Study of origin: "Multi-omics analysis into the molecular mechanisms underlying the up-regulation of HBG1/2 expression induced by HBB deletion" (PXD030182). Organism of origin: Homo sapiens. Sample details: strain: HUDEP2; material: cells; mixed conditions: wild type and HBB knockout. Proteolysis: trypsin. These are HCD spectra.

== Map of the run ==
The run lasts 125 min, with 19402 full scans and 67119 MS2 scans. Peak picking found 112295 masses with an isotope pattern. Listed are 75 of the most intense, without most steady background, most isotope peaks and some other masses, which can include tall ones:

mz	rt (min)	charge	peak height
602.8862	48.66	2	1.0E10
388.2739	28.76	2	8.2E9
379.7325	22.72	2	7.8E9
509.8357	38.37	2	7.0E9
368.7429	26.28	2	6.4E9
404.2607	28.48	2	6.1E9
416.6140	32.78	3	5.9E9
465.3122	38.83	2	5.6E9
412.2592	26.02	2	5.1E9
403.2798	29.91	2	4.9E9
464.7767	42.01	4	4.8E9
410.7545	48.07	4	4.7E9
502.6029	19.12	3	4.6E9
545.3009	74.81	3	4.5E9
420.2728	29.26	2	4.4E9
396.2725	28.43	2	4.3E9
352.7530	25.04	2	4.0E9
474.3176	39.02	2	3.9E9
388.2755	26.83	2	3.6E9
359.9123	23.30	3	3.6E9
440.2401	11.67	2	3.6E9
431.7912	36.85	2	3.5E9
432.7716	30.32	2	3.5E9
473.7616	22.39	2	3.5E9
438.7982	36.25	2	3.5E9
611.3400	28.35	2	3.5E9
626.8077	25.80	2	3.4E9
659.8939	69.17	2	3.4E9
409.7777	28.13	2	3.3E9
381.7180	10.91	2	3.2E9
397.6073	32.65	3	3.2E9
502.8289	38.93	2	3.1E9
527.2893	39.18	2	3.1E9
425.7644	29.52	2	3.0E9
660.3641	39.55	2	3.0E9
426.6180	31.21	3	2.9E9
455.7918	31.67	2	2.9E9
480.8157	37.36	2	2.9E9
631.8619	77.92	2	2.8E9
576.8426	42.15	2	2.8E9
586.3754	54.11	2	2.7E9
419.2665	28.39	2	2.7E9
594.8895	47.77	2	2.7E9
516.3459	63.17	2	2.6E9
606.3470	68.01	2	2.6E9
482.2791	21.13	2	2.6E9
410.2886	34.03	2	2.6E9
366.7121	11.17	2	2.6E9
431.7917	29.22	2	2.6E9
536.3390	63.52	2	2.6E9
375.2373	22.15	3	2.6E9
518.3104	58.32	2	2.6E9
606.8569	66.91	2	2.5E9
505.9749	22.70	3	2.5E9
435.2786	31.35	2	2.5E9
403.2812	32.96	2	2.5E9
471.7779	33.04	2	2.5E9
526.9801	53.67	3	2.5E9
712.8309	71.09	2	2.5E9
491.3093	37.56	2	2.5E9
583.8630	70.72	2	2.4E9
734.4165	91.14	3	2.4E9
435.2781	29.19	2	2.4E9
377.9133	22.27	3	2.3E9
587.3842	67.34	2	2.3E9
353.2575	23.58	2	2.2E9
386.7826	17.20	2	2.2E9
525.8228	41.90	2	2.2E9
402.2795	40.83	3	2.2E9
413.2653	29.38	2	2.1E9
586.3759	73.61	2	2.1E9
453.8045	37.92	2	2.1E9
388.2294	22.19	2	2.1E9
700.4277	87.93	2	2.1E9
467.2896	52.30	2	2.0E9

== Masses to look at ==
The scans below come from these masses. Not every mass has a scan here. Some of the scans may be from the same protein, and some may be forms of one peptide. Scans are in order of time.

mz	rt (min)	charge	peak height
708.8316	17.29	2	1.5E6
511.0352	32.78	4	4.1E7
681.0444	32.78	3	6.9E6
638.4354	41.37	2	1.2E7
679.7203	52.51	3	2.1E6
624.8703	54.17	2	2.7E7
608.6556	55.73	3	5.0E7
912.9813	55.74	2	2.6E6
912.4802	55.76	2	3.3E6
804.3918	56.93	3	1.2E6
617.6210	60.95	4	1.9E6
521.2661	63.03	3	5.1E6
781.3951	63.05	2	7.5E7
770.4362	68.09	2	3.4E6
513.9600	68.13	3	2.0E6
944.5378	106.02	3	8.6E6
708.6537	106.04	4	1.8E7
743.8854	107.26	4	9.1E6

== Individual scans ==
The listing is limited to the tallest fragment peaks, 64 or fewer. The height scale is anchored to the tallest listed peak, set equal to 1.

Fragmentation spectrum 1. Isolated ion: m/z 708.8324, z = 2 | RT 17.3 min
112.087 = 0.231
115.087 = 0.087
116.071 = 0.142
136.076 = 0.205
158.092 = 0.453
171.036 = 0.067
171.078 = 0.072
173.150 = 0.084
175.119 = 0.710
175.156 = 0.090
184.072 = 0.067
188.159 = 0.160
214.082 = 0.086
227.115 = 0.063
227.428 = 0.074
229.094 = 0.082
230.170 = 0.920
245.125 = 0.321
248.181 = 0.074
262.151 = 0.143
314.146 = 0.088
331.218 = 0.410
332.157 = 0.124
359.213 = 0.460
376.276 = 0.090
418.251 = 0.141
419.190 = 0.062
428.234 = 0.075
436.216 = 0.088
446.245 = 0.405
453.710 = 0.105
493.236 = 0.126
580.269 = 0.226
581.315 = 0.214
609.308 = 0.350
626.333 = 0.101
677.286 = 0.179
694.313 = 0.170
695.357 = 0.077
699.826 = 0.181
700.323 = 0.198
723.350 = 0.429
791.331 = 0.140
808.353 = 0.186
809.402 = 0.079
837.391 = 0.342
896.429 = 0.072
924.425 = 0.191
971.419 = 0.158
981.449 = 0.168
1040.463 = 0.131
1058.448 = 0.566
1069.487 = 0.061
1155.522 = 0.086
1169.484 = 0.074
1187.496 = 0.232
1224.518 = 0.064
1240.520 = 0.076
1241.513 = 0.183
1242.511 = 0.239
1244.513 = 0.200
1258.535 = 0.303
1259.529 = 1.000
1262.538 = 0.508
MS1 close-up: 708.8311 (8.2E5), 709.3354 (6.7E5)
Interpreted peaks: 112.087 imm(R-NH3), 136.076 imm(Y), 158.092 y1-NH3, 175.119 y1, 229.094 int NN, 230.170 tag ion, 245.125 y2-NH3, 262.151 y2, 331.218 a1, 332.157 y3-NH3, 359.213 b1, 418.251 a2, 419.190 y4-NH3, 428.234 b2-H2O, 436.216 y4, 446.245 b2, 493.236 y5, 580.269 y6, 581.315 a3, 609.308 b3, 677.286 y7-NH3, 694.313 y7, 695.357 a4, 699.826 precursor-H2O(2+), 700.323 precursor-NH3(2+), 723.350 b4, 791.331 y8-NH3, 808.353 y8, 809.402 a5, 837.391 b5, 896.429 a6, 924.425 b6, 971.419 y9, 981.449 b7, 1058.448 y10, 1155.522 b9
Candidate peptides:
* (tmt)-ESYNNSGSSSR: 99%
Protein: AF4/FMR2 family member 4 (AFF4, Q9UHB7)

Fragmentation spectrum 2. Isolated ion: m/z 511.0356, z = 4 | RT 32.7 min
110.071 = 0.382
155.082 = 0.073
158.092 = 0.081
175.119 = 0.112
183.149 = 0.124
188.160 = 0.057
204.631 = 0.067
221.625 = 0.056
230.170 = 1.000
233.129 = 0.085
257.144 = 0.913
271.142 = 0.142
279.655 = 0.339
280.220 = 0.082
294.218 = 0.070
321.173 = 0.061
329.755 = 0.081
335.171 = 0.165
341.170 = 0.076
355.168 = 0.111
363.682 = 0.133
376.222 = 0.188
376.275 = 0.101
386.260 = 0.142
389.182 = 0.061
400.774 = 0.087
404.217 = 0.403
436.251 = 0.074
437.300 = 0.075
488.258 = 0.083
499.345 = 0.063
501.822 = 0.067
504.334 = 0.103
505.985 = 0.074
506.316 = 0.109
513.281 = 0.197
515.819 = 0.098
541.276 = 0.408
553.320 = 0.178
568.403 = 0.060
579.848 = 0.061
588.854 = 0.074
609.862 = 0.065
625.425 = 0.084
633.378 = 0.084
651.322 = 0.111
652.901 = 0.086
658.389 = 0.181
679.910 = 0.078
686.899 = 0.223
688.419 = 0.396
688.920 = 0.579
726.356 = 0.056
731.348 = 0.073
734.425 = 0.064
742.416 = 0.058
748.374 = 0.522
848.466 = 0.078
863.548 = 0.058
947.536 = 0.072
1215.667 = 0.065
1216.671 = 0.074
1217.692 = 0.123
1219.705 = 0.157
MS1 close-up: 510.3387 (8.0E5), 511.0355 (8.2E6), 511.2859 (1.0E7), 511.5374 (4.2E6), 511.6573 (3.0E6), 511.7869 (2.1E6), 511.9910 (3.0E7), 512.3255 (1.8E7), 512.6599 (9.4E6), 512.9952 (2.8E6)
Interpreted peaks: 110.071 imm(H), 158.092 y1-NH3, 175.119 y1, 230.170 tag ion, 271.142 b2(2+), 335.171 b3(2+), 355.168 b4-NH3(2+), 363.682 b4(2+), 376.222 a1, 389.182 int PYQ, 404.217 b1, 488.258 y4, 513.281 a2, 541.276 b2, 553.320 y7(2+), 568.403 int PIK[+229.1629], 609.862 y8(2+), 625.425 int GPIK[+229.1629], 651.322 y5, 658.389 y9(2+), 686.899 y10(2+), 726.356 b4, 731.348 y6-NH3, 742.416 y11-NH3(2+), 748.374 y6
Candidate peptides:
* [+229.1629]-C[+71.0371]HQGPIK[+229.1629]PYQQGR: 90%
Protein: Nuclear pore complex protein Nup153 (NUP153, P49790)
Further peaks fit a co-eluting peptide: (tmt)-K(tmt)VNTEQK(tmt), 3+, precursor 511.99. Ions: 376.275 y1, 504.334 y2, 633.378 y3, 734.425 y4, 848.466 y5, 947.536 y6

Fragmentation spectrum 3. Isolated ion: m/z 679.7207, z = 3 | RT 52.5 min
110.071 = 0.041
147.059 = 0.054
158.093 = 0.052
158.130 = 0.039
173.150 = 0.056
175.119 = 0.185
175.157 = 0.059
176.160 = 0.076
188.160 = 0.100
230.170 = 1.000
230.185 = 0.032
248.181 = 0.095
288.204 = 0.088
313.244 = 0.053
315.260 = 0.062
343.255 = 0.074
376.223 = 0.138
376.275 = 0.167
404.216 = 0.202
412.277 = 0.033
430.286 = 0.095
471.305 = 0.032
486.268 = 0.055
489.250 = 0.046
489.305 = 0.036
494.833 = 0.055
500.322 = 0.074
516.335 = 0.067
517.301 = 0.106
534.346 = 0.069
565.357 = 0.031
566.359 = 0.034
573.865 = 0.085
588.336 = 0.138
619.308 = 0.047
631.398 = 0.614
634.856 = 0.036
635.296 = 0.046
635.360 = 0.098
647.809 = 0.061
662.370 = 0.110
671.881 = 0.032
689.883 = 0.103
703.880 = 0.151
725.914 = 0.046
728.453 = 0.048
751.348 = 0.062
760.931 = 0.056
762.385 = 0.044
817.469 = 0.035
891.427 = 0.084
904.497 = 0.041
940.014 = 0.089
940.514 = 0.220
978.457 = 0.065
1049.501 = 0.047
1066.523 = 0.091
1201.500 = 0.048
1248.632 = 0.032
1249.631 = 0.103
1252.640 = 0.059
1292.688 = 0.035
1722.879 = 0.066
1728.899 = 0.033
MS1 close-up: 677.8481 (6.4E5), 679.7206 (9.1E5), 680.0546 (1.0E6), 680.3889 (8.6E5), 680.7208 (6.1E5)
Interpreted peaks: 230.170 tag ion, 376.223 a1, 376.275 y1, 404.216 b1, 489.305 a2, 494.833 y5(2+), 516.335 y3-H2O, 517.301 b2, 534.346 y3, 565.357 y7-NH3(2+), 573.865 y7(2+), 588.336 b3, 631.398 y4, 703.880 b8(2+), 760.931 y10(2+), 762.385 b4, 817.469 y11(2+), 891.427 b5, 978.457 b6, 1049.501 b7
Candidate peptides:
* [+229.1629]-C[+71.0371]LAC[+71.0371]ESAK[+229.1629]PGTK[+229.1629]: 90%
Protein: Nuclear pore complex protein Nup153 (NUP153, P49790)

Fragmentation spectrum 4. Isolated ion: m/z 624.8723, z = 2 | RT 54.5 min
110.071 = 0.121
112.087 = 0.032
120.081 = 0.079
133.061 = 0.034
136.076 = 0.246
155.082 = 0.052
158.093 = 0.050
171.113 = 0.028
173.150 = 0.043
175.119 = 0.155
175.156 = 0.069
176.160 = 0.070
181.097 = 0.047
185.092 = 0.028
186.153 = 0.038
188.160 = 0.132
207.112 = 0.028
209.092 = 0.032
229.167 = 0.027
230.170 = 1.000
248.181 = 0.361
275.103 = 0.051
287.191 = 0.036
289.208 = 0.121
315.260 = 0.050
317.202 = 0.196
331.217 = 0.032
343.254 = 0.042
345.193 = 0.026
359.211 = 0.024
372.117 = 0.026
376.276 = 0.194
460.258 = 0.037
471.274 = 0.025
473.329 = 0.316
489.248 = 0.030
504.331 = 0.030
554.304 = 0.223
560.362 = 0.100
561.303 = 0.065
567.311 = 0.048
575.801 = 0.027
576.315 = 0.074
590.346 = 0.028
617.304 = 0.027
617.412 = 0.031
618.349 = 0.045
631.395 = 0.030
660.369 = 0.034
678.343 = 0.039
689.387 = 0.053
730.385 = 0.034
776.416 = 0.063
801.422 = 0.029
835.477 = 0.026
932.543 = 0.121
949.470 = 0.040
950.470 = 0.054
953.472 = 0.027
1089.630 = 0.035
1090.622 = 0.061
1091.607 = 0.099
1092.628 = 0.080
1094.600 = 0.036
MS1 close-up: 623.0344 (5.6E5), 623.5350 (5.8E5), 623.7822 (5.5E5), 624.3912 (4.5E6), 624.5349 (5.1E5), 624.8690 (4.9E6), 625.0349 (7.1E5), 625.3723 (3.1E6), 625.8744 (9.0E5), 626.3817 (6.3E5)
Interpreted peaks: 120.081 imm(F), 230.170 tag ion, 289.208 a1, 317.202 b1, 376.276 y1, 471.274 b3, 473.329 y2, 560.362 y3, 618.349 b4, 631.395 y4, 689.387 b5, 776.416 b6, 932.543 y7
Candidate peptides:
* (tmt)-SPGFASPK(tmt): 99%
Protein: Nuclear pore complex protein Nup153 (NUP153, P49790)

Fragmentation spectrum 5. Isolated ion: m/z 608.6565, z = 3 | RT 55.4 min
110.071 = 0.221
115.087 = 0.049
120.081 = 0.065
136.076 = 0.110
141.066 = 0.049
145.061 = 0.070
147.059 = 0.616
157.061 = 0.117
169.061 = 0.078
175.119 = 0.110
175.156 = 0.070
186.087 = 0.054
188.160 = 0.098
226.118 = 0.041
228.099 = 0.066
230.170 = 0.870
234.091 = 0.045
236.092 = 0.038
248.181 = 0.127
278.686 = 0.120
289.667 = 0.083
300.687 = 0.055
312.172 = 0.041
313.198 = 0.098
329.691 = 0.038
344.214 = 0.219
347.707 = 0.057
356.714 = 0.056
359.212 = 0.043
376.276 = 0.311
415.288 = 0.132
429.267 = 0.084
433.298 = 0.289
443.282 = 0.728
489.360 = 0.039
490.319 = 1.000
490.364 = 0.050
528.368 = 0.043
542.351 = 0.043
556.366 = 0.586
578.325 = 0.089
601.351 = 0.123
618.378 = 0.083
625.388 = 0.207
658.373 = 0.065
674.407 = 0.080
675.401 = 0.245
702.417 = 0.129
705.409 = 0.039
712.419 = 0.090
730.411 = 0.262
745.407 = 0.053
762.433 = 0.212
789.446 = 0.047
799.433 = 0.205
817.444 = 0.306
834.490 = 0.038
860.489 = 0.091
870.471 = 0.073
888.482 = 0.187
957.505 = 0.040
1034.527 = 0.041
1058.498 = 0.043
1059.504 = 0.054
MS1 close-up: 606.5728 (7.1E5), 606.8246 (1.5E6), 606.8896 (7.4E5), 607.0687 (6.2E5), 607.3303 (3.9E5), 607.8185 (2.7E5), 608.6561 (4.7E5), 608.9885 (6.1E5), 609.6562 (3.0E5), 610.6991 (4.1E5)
Interpreted peaks: 145.061 int SG, 186.087 int GQ, 230.170 tag ion, 329.691 y5-NH3(2+), 344.214 b1, 376.276 y1, 415.288 a2, 433.298 y2, 443.282 b2, 490.319 y3, 528.368 a3, 556.366 b3, 601.351 y4-NH3, 618.378 y4, 658.373 y5-NH3, 675.401 y5, 702.417 a4, 730.411 b4, 745.407 y6-NH3, 762.433 y6, 789.446 a5, 799.433 b5-H2O, 817.444 b5, 860.489 a6, 870.471 b6-H2O, 888.482 b6
Candidate peptides:
* [+229.1629]-NVLC[+71.0371]SAC[+71.0371]SGQGGK[+229.1629]: 90%
Protein: DnaJ homolog subfamily A member 2 (DNAJA2, O60884)

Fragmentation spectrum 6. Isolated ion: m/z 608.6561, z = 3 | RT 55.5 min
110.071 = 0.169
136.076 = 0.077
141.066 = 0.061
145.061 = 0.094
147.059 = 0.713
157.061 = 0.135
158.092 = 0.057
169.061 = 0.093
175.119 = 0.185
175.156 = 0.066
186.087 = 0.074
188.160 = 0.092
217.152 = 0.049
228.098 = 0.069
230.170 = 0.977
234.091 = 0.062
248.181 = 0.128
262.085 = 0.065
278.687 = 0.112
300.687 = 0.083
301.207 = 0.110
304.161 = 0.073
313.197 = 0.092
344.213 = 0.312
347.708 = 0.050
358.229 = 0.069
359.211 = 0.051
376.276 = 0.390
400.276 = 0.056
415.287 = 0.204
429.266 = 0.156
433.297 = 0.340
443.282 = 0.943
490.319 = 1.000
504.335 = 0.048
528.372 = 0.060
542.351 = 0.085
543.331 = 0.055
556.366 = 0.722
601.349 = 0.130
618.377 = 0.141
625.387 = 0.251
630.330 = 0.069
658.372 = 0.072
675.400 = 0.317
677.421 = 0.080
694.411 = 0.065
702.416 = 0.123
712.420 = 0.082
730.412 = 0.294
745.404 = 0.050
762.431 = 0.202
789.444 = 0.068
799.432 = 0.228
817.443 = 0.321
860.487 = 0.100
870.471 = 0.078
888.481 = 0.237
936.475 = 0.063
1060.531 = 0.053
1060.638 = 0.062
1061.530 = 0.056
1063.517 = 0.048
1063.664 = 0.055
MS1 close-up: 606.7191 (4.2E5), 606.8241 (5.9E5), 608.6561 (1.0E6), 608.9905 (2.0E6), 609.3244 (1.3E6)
Same precursor as scan 5 and at about the same time. The peaks in common include that scan's b5, b6, y1, y2, y3, y4, y5 and y6.
Interpreted peaks: 145.061 int SG, 158.092 int GQ-CO, 186.087 int GQ, 217.152 y2(2+), 230.170 tag ion, 234.091 int C[+71.0371]S-CO, 262.085 int C[+71.0371]S, 344.213 b1, 376.276 y1, 415.287 a2, 433.297 y2, 443.282 b2, 490.319 y3, 528.372 a3, 556.366 b3, 601.349 y4-NH3, 618.377 y4, 658.372 y5-NH3, 675.400 y5, 702.416 a4, 730.412 b4, 745.404 y6-NH3, 762.431 y6, 789.444 a5, 799.432 b5-H2O, 817.443 b5, 860.487 a6, 870.471 b6-H2O, 888.481 b6, 936.475 y7
Candidate peptides:
* [+229.1629]-NVLC[+71.0371]SAC[+71.0371]SGQGGK[+229.1629]: 90%
Protein: DnaJ homolog subfamily A member 2 (DNAJA2, O60884)

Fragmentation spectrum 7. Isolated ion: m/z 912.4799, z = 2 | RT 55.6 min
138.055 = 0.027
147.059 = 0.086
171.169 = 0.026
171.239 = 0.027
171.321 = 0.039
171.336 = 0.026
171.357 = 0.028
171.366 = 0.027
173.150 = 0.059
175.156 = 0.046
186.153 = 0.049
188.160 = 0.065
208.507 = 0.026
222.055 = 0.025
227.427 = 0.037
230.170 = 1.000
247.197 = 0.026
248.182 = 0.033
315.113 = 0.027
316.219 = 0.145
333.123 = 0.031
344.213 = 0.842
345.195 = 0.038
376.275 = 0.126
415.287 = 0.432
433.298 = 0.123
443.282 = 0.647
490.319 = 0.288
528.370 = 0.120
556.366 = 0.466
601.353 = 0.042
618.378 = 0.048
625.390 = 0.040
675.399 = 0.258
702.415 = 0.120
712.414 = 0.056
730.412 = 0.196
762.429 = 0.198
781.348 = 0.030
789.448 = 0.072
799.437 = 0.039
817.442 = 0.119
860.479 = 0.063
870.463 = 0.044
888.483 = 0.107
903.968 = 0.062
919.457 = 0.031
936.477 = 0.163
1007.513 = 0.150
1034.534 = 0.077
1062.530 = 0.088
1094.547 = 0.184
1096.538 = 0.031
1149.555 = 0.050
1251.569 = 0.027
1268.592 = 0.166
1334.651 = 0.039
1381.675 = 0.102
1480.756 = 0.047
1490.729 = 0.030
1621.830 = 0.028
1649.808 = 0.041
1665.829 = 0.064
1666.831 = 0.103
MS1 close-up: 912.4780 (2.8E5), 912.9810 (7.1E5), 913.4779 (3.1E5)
The same neutral mass as scan 6, at another charge and at about the same time. Shared peaks include that scan's b6, y1, y2, y3, y4, y5, y6 and y7.
Interpreted peaks: 230.170 tag ion, 315.113 int C[+71.0371]SA-H2O, 316.219 a1, 333.123 int C[+71.0371]SA, 344.213 b1, 376.275 y1, 415.287 a2, 433.298 y2, 443.282 b2, 490.319 y3, 528.370 a3, 556.366 b3, 601.353 y4-NH3, 618.378 y4, 675.399 y5, 702.415 a4, 730.412 b4, 762.429 y6, 789.448 a5, 799.437 b5-H2O, 817.442 b5, 870.463 b6-H2O, 888.483 b6, 903.968 precursor-NH3(2+), 919.457 y7-NH3, 936.477 y7, 1007.513 y8, 1034.534 a7, 1062.530 b7, 1094.547 y9, 1149.555 b8, 1251.569 y10-NH3, 1268.592 y10, 1334.651 b10, 1381.675 y11, 1480.756 y12
Candidate peptides:
* [+229.1629]-NVLC[+71.0371]SAC[+71.0371]SGQGGK[+229.1629]: 90%
Protein: DnaJ homolog subfamily A member 2 (DNAJA2, O60884)

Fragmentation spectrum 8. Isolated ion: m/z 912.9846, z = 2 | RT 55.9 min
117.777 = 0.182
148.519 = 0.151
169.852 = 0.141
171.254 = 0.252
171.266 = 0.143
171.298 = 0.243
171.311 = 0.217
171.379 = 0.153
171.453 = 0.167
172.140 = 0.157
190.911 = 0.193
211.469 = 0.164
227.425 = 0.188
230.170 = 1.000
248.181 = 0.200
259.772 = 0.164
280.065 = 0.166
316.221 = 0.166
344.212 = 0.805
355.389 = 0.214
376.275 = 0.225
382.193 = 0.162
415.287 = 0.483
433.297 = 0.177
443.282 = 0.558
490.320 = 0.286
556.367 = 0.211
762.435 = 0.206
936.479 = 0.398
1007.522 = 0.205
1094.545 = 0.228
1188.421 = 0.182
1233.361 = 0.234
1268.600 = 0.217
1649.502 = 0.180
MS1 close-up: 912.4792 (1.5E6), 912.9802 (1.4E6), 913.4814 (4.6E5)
Interpreted peaks: 230.170 tag ion, 316.221 a1, 344.212 b1, 376.275 y1, 415.287 a2, 433.297 y2, 443.282 b2, 490.320 y3, 556.367 b3, 762.435 y6, 936.479 y7, 1007.522 y8, 1094.545 y9, 1268.600 y10
Candidate peptides:
* [+229.1629]-NVLC[+71.0371]SAC[+71.0371]SGQGGK[+229.1629] as its M+1 isotope: 90%
Protein: DnaJ homolog subfamily A member 2 (DNAJA2, O60884)

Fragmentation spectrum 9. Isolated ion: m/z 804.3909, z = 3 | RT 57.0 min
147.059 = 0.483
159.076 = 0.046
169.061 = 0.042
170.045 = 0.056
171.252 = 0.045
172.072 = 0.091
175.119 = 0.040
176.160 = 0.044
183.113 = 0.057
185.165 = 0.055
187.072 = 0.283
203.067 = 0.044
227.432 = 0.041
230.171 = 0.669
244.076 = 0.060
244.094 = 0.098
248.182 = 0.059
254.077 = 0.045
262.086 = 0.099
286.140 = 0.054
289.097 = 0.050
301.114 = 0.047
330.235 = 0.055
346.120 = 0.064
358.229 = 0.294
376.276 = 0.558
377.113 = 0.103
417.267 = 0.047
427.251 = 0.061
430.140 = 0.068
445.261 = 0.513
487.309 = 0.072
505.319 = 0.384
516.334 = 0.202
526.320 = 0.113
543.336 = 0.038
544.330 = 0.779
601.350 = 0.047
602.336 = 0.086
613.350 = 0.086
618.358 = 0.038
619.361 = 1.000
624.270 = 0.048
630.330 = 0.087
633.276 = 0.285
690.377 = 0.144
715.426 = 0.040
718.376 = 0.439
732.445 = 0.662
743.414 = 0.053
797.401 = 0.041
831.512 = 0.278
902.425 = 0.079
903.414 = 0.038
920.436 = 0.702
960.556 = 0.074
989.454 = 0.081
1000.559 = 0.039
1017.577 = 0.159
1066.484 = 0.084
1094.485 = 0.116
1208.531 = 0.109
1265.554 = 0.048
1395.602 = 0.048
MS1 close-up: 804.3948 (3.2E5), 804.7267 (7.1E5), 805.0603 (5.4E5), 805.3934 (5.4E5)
Interpreted peaks: 159.076 int GE-CO, 169.061 int GE-H2O, 172.072 int NG, 187.072 int GE, 203.067 int SD, 230.171 tag ion, 244.076 int C[+71.0371]S-H2O, 244.094 int NE, 262.086 int C[+71.0371]S, 286.140 int GEV, 289.097 int C[+71.0371]N, 301.114 int NGE, 330.235 a1, 346.120 int C[+71.0371]NG, 358.229 b1, 376.276 y1, 377.113 int C[+71.0371]SD, 417.267 a2, 427.251 b2-H2O, 445.261 b2, 487.309 y2-H2O, 505.319 y2, 516.334 a3, 526.320 b3-H2O, 544.330 b3, 601.350 y3-H2O, 619.361 y3, 690.377 a4, 718.376 b4, 732.445 y4, 831.512 y5, 902.425 b6-H2O, 903.414 b6-NH3, 920.436 b6, 960.556 y6, 1000.559 y7-NH3, 1017.577 y7, 1066.484 a7, 1094.485 b7, 1208.531 b8, 1265.554 b9
Candidate peptides:
* [+229.1629]-QSVC[+71.0371]SDC[+71.0371]NGEGEVINEK[+229.1629]: 90%
Protein: DnaJ homolog subfamily A member 2 (DNAJA2, O60884)

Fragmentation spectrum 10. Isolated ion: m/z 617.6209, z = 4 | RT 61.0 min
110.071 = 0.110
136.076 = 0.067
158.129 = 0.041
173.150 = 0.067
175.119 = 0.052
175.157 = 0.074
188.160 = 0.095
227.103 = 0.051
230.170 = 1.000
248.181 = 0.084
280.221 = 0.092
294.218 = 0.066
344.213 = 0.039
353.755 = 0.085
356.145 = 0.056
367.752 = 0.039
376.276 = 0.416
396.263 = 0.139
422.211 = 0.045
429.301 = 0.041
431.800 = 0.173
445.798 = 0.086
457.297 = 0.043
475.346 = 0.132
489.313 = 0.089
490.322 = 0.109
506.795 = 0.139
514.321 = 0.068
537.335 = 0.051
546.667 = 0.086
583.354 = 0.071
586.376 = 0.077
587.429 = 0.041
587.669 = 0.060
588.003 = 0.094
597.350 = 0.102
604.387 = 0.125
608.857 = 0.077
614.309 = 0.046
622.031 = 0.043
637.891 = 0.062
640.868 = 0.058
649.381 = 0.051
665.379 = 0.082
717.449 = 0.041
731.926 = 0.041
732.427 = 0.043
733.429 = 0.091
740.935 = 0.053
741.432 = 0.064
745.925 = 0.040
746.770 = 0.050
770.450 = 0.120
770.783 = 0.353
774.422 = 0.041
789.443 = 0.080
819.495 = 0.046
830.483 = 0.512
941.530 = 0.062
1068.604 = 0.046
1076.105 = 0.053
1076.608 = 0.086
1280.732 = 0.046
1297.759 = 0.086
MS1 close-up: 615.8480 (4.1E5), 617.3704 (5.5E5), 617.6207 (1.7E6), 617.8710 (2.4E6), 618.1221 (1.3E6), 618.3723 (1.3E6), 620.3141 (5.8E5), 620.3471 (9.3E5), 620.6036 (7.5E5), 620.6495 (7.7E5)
Interpreted peaks: 230.170 tag ion, 294.218 b1(2+), 356.145 int PEE, 367.752 b2(2+), 376.276 y1, 396.263 b3(2+), 445.798 b4(2+), 475.346 y2, 489.313 b5(2+), 546.667 b9(3+), 586.376 y3-H2O, 587.429 b1, 597.350 b7(2+), 604.387 y3, 622.031 b11(3+), 637.891 y7(2+), 640.868 b8(2+), 733.429 y4, 745.925 y9(2+), 789.443 y10(2+), 819.495 b9(2+), 830.483 y5, 1280.732 b8
Candidate peptides:
* (tmt)-K(tmt)FGVSSESK(tmt)PEEVK(tmt): 99%
Protein: Nuclear pore complex protein Nup153 (NUP153, P49790)

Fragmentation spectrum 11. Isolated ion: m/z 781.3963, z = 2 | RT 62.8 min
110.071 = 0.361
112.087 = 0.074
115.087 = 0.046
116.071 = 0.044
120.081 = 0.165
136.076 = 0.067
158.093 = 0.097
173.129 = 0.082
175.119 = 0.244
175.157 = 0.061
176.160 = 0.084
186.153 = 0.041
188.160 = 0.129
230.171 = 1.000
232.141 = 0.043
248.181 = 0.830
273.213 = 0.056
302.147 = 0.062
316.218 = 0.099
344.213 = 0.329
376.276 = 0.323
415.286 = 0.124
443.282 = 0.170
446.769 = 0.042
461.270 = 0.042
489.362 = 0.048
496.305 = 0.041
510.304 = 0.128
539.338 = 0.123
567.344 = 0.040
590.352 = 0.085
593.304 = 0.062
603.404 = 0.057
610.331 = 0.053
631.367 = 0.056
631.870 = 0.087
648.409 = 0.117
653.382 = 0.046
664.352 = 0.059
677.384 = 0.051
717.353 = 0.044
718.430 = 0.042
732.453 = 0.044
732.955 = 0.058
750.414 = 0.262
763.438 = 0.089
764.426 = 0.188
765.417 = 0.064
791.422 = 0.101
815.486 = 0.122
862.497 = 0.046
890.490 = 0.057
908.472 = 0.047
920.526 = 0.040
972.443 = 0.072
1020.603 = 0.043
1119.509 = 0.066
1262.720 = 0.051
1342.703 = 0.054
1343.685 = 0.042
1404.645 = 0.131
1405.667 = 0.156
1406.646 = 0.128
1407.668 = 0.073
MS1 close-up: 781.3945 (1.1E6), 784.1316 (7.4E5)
Interpreted peaks: 112.087 imm(R-NH3), 120.081 imm(F), 158.093 y1-NH3, 175.119 y1, 230.171 tag ion, 232.141 y2, 302.147 y3-NH3, 316.218 a1, 344.213 b1, 415.286 a2, 443.282 b2, 590.352 b3, 677.384 b4, 908.472 b7, 972.443 y10, 1119.509 y11
Candidate peptides:
* (tmt)-NVFSSSGTSFSGR: 99%
Protein: Nuclear pore complex protein Nup153 (NUP153, P49790)

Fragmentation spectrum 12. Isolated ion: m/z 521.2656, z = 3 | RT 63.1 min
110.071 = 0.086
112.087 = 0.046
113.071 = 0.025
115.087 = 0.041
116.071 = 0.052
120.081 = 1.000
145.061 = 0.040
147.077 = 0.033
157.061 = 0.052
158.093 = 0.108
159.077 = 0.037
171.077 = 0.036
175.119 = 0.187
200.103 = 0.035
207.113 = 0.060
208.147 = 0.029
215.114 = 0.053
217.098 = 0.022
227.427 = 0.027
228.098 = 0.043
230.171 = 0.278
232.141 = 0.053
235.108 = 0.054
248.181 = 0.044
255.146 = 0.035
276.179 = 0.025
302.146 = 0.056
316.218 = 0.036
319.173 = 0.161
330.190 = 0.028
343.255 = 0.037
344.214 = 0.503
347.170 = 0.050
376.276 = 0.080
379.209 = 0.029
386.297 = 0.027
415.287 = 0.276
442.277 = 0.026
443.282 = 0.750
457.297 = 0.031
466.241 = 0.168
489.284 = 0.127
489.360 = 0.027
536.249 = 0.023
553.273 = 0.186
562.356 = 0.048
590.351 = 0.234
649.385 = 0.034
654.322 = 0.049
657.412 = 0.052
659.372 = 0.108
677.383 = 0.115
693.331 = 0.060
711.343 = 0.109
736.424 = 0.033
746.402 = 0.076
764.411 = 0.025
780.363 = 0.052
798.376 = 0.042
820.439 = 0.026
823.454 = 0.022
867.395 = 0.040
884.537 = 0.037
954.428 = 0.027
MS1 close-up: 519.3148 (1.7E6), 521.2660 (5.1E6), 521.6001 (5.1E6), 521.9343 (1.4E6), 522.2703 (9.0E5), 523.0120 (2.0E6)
The same neutral mass as scan 11, in a different charge state and at about the same time. Shared peaks include that scan's b1, b2, b3, b4, y1 and y2.
Interpreted peaks: 112.087 imm(R-NH3), 120.081 imm(F), 145.061 int SG, 158.093 y1-NH3, 159.077 int GT, 175.119 y1, 207.113 int FS-CO, 215.114 y2-NH3, 217.098 int FS-H2O, 230.171 tag ion, 232.141 y2, 235.108 int FS, 302.146 y3-NH3, 316.218 a1, 319.173 y3, 344.214 b1, 347.170 y7-H2O(2+), 415.287 a2, 443.282 b2, 466.241 y4, 536.249 y5-NH3, 553.273 y5, 562.356 a3, 590.351 b3, 649.385 a4, 654.322 y6, 659.372 b4-H2O, 677.383 b4, 693.331 y7-H2O, 711.343 y7, 736.424 a5, 746.402 b5-H2O, 764.411 b5, 780.363 y8-H2O, 798.376 y8, 867.395 y9-H2O, 954.428 y10-H2O
Candidate peptides:
* (tmt)-NVFSSSGTSFSGR: 99%
Protein: Nuclear pore complex protein Nup153 (NUP153, P49790)

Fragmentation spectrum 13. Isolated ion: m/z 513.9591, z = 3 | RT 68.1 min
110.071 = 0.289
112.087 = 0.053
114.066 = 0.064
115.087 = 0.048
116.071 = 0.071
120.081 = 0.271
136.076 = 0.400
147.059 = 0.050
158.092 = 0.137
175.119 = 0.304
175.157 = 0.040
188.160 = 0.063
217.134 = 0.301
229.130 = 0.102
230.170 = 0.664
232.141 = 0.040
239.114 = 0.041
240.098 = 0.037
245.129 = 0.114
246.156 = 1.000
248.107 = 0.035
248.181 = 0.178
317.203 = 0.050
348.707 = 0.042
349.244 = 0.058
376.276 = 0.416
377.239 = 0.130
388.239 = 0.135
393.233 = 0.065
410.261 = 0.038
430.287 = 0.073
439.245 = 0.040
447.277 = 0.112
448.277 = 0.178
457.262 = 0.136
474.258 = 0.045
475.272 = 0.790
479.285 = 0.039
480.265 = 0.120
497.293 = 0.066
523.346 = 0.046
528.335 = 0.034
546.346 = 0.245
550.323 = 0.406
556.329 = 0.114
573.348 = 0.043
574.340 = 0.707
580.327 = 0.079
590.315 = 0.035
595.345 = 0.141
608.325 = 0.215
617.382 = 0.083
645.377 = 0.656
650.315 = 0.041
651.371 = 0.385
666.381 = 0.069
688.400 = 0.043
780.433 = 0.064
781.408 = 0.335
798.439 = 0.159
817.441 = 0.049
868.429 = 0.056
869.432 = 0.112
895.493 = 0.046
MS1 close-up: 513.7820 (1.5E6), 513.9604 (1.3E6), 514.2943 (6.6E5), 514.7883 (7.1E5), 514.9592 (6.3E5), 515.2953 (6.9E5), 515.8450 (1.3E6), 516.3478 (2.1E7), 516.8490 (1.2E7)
Interpreted peaks: 120.081 imm(F), 217.134 int PF-CO, 230.170 tag ion, 245.129 int PF, 317.203 b1, 376.276 y1, 388.239 b2, 439.245 y5-H2O(2+), 447.277 a3, 457.262 b3-H2O, 475.272 b3, 546.346 a4, 550.323 y2, 556.329 b4-H2O, 574.340 b4, 617.382 a5, 645.377 b5, 651.371 y3, 780.433 y4-H2O, 781.408 y4-NH3, 798.439 y4, 895.493 y5
Candidate peptides:
* [+229.1629]-SASVAPFTC[+71.0371]K[+229.1629]: 90%
Protein: Nuclear pore complex protein Nup153 (NUP153, P49790)

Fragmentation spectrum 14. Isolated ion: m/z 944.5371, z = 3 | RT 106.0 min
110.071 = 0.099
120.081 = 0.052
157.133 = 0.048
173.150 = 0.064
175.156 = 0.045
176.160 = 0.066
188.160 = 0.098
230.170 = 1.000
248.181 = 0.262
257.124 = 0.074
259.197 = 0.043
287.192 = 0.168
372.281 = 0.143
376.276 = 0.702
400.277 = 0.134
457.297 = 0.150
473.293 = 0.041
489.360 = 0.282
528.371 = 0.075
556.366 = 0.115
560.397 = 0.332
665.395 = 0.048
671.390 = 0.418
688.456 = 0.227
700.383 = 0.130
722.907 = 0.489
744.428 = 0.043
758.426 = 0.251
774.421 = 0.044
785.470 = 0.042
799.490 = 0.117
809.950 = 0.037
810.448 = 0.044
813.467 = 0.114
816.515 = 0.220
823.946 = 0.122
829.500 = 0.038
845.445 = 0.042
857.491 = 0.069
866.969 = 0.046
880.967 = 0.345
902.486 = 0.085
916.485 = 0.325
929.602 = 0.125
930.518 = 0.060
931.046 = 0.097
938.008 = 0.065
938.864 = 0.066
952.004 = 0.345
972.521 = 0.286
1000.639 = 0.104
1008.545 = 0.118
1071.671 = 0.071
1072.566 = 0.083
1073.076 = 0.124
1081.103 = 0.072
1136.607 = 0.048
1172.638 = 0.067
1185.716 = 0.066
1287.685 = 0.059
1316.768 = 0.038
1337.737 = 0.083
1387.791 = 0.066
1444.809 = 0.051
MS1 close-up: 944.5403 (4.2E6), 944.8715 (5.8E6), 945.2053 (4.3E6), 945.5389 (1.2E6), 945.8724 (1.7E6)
Interpreted peaks: 230.170 tag ion, 257.124 int QQ, 259.197 a1, 287.192 b1, 372.281 a2, 376.276 y1, 400.277 b2, 457.297 b3, 473.293 int DK(tmt), 489.360 y2, 528.371 a4, 556.366 b4, 560.397 y3, 665.395 b9(2+), 671.390 b5, 688.456 y4, 722.907 b10(2+), 758.426 b6, 799.490 y5-NH3, 816.515 y5, 823.946 b12(2+), 829.500 a7, 857.491 b7, 880.967 b13(2+), 916.485 b14(2+), 929.602 y6, 938.864 precursor-NH3(3+), 952.004 b15(2+), 972.521 b8, 1000.639 y7, 1008.545 b16(2+), 1071.671 y8, 1072.566 b17(2+), 1073.076 b17(2+) iso1, 1081.103 y16(2+), 1136.607 b18(2+), 1185.716 y9, 1316.768 y10, 1387.791 y11, 1444.809 b10
Candidate peptides:
* (tmt)-GLGVDSVDK(tmt)DAMNAAIQQAIK(tmt): 99%
Protein: Cytoplasmic 60S subunit biogenesis factor ZNF622 (ZNF622, Q969S3)

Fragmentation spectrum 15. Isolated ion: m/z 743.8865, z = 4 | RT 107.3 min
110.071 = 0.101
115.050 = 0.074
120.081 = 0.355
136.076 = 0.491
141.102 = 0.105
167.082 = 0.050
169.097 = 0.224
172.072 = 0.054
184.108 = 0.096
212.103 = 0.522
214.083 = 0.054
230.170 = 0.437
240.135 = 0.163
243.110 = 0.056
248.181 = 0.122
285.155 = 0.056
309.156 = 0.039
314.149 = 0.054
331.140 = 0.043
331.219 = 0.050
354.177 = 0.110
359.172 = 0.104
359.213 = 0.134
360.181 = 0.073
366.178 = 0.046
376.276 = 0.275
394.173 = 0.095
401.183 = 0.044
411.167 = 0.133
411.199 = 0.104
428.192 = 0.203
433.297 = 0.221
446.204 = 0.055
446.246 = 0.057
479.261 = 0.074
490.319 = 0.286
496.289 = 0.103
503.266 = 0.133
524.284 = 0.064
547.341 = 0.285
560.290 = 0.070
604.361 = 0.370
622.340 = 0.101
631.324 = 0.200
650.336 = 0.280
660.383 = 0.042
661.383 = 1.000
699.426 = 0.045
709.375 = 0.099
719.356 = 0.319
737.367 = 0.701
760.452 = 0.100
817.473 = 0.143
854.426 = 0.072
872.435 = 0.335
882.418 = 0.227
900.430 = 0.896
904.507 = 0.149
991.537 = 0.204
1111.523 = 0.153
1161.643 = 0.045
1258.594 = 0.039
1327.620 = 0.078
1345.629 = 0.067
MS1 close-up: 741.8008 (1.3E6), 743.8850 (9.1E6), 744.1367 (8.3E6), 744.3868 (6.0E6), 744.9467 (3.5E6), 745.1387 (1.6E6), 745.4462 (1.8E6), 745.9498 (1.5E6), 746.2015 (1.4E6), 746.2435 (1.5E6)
Interpreted peaks: 115.050 int GG, 120.081 imm(F), 136.076 imm(Y), 141.102 int PA-CO, 169.097 int PA, 172.072 int NG, 184.108 int PN-CO, 212.103 int PN, 230.170 tag ion, 240.135 int PAA, 243.110 int ANG, 285.155 int NGL, 331.219 a1, 354.177 int PAAN, 359.172 int PNF, 359.213 b1, 376.276 y1, 411.199 int PAANG, 433.297 y2, 446.204 int PNFS, 446.246 b2, 490.319 y3, 503.266 b3, 524.284 int PAANGL, 547.341 y4, 604.361 y5, 622.340 a4, 650.336 b4, 661.383 y6, 709.375 a5, 719.356 b5-H2O, 737.367 b5, 760.452 y7, 817.473 y8, 872.435 a6, 882.418 b6-H2O, 900.430 b6, 904.507 y9, 991.537 y10, 1111.523 b8, 1161.643 y12, 1258.594 b9, 1327.620 b10-H2O, 1345.629 b10
Candidate peptides:
* (tmt)-ESGFSYPNFSLPAANGLSSGVGGGGGK(tmt): 99%
Protein: Nuclear pore complex protein Nup153 (NUP153, P49790)

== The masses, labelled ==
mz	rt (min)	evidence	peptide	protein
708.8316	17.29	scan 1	(tmt)-ESYNNSGSSSR	AFF4
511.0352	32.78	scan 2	[+229.1629]-C[+71.0371]HQGPIK[+229.1629]PYQQGR	NUP153
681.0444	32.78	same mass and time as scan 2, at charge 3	[+229.1629]-C[+71.0371]HQGPIK[+229.1629]PYQQGR	NUP153
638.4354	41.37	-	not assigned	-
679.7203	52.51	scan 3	[+229.1629]-C[+71.0371]LAC[+71.0371]ESAK[+229.1629]PGTK[+229.1629]	NUP153
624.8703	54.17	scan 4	(tmt)-SPGFASPK(tmt)	NUP153
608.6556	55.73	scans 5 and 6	[+229.1629]-NVLC[+71.0371]SAC[+71.0371]SGQGGK[+229.1629]	DNAJA2
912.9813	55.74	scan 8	[+229.1629]-NVLC[+71.0371]SAC[+71.0371]SGQGGK[+229.1629] as its M+1 isotope	DNAJA2
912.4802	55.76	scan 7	[+229.1629]-NVLC[+71.0371]SAC[+71.0371]SGQGGK[+229.1629]	DNAJA2
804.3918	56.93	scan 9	[+229.1629]-QSVC[+71.0371]SDC[+71.0371]NGEGEVINEK[+229.1629]	DNAJA2
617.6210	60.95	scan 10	(tmt)-K(tmt)FGVSSESK(tmt)PEEVK(tmt)	NUP153
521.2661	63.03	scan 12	(tmt)-NVFSSSGTSFSGR	NUP153
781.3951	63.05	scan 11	(tmt)-NVFSSSGTSFSGR	NUP153
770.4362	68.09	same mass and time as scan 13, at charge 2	[+229.1629]-SASVAPFTC[+71.0371]K[+229.1629]	NUP153
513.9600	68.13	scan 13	[+229.1629]-SASVAPFTC[+71.0371]K[+229.1629]	NUP153
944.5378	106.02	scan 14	(tmt)-GLGVDSVDK(tmt)DAMNAAIQQAIK(tmt)	ZNF622
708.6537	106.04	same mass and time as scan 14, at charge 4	(tmt)-GLGVDSVDK(tmt)DAMNAAIQQAIK(tmt)	ZNF622
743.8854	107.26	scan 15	(tmt)-ESGFSYPNFSLPAANGLSSGVGGGGGK(tmt)	NUP153

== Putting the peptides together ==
- Scans 2, 3, 4, 10, 11, 12, 13 and 15: 7 peptides of Nuclear pore complex protein Nup153 (NUP153, P49790). These scans cover residues 21-33, 422-448, 614-621, 871-882, 960-973, 1057-1066 and 1453-1465 of its 1475 residues.
- Scans 5, 6, 7, 8 and 9: 2 peptides of DnaJ homolog subfamily A member 2 (DNAJA2, O60884). These scans cover residues 140-152 and 183-199 of its 412 residues.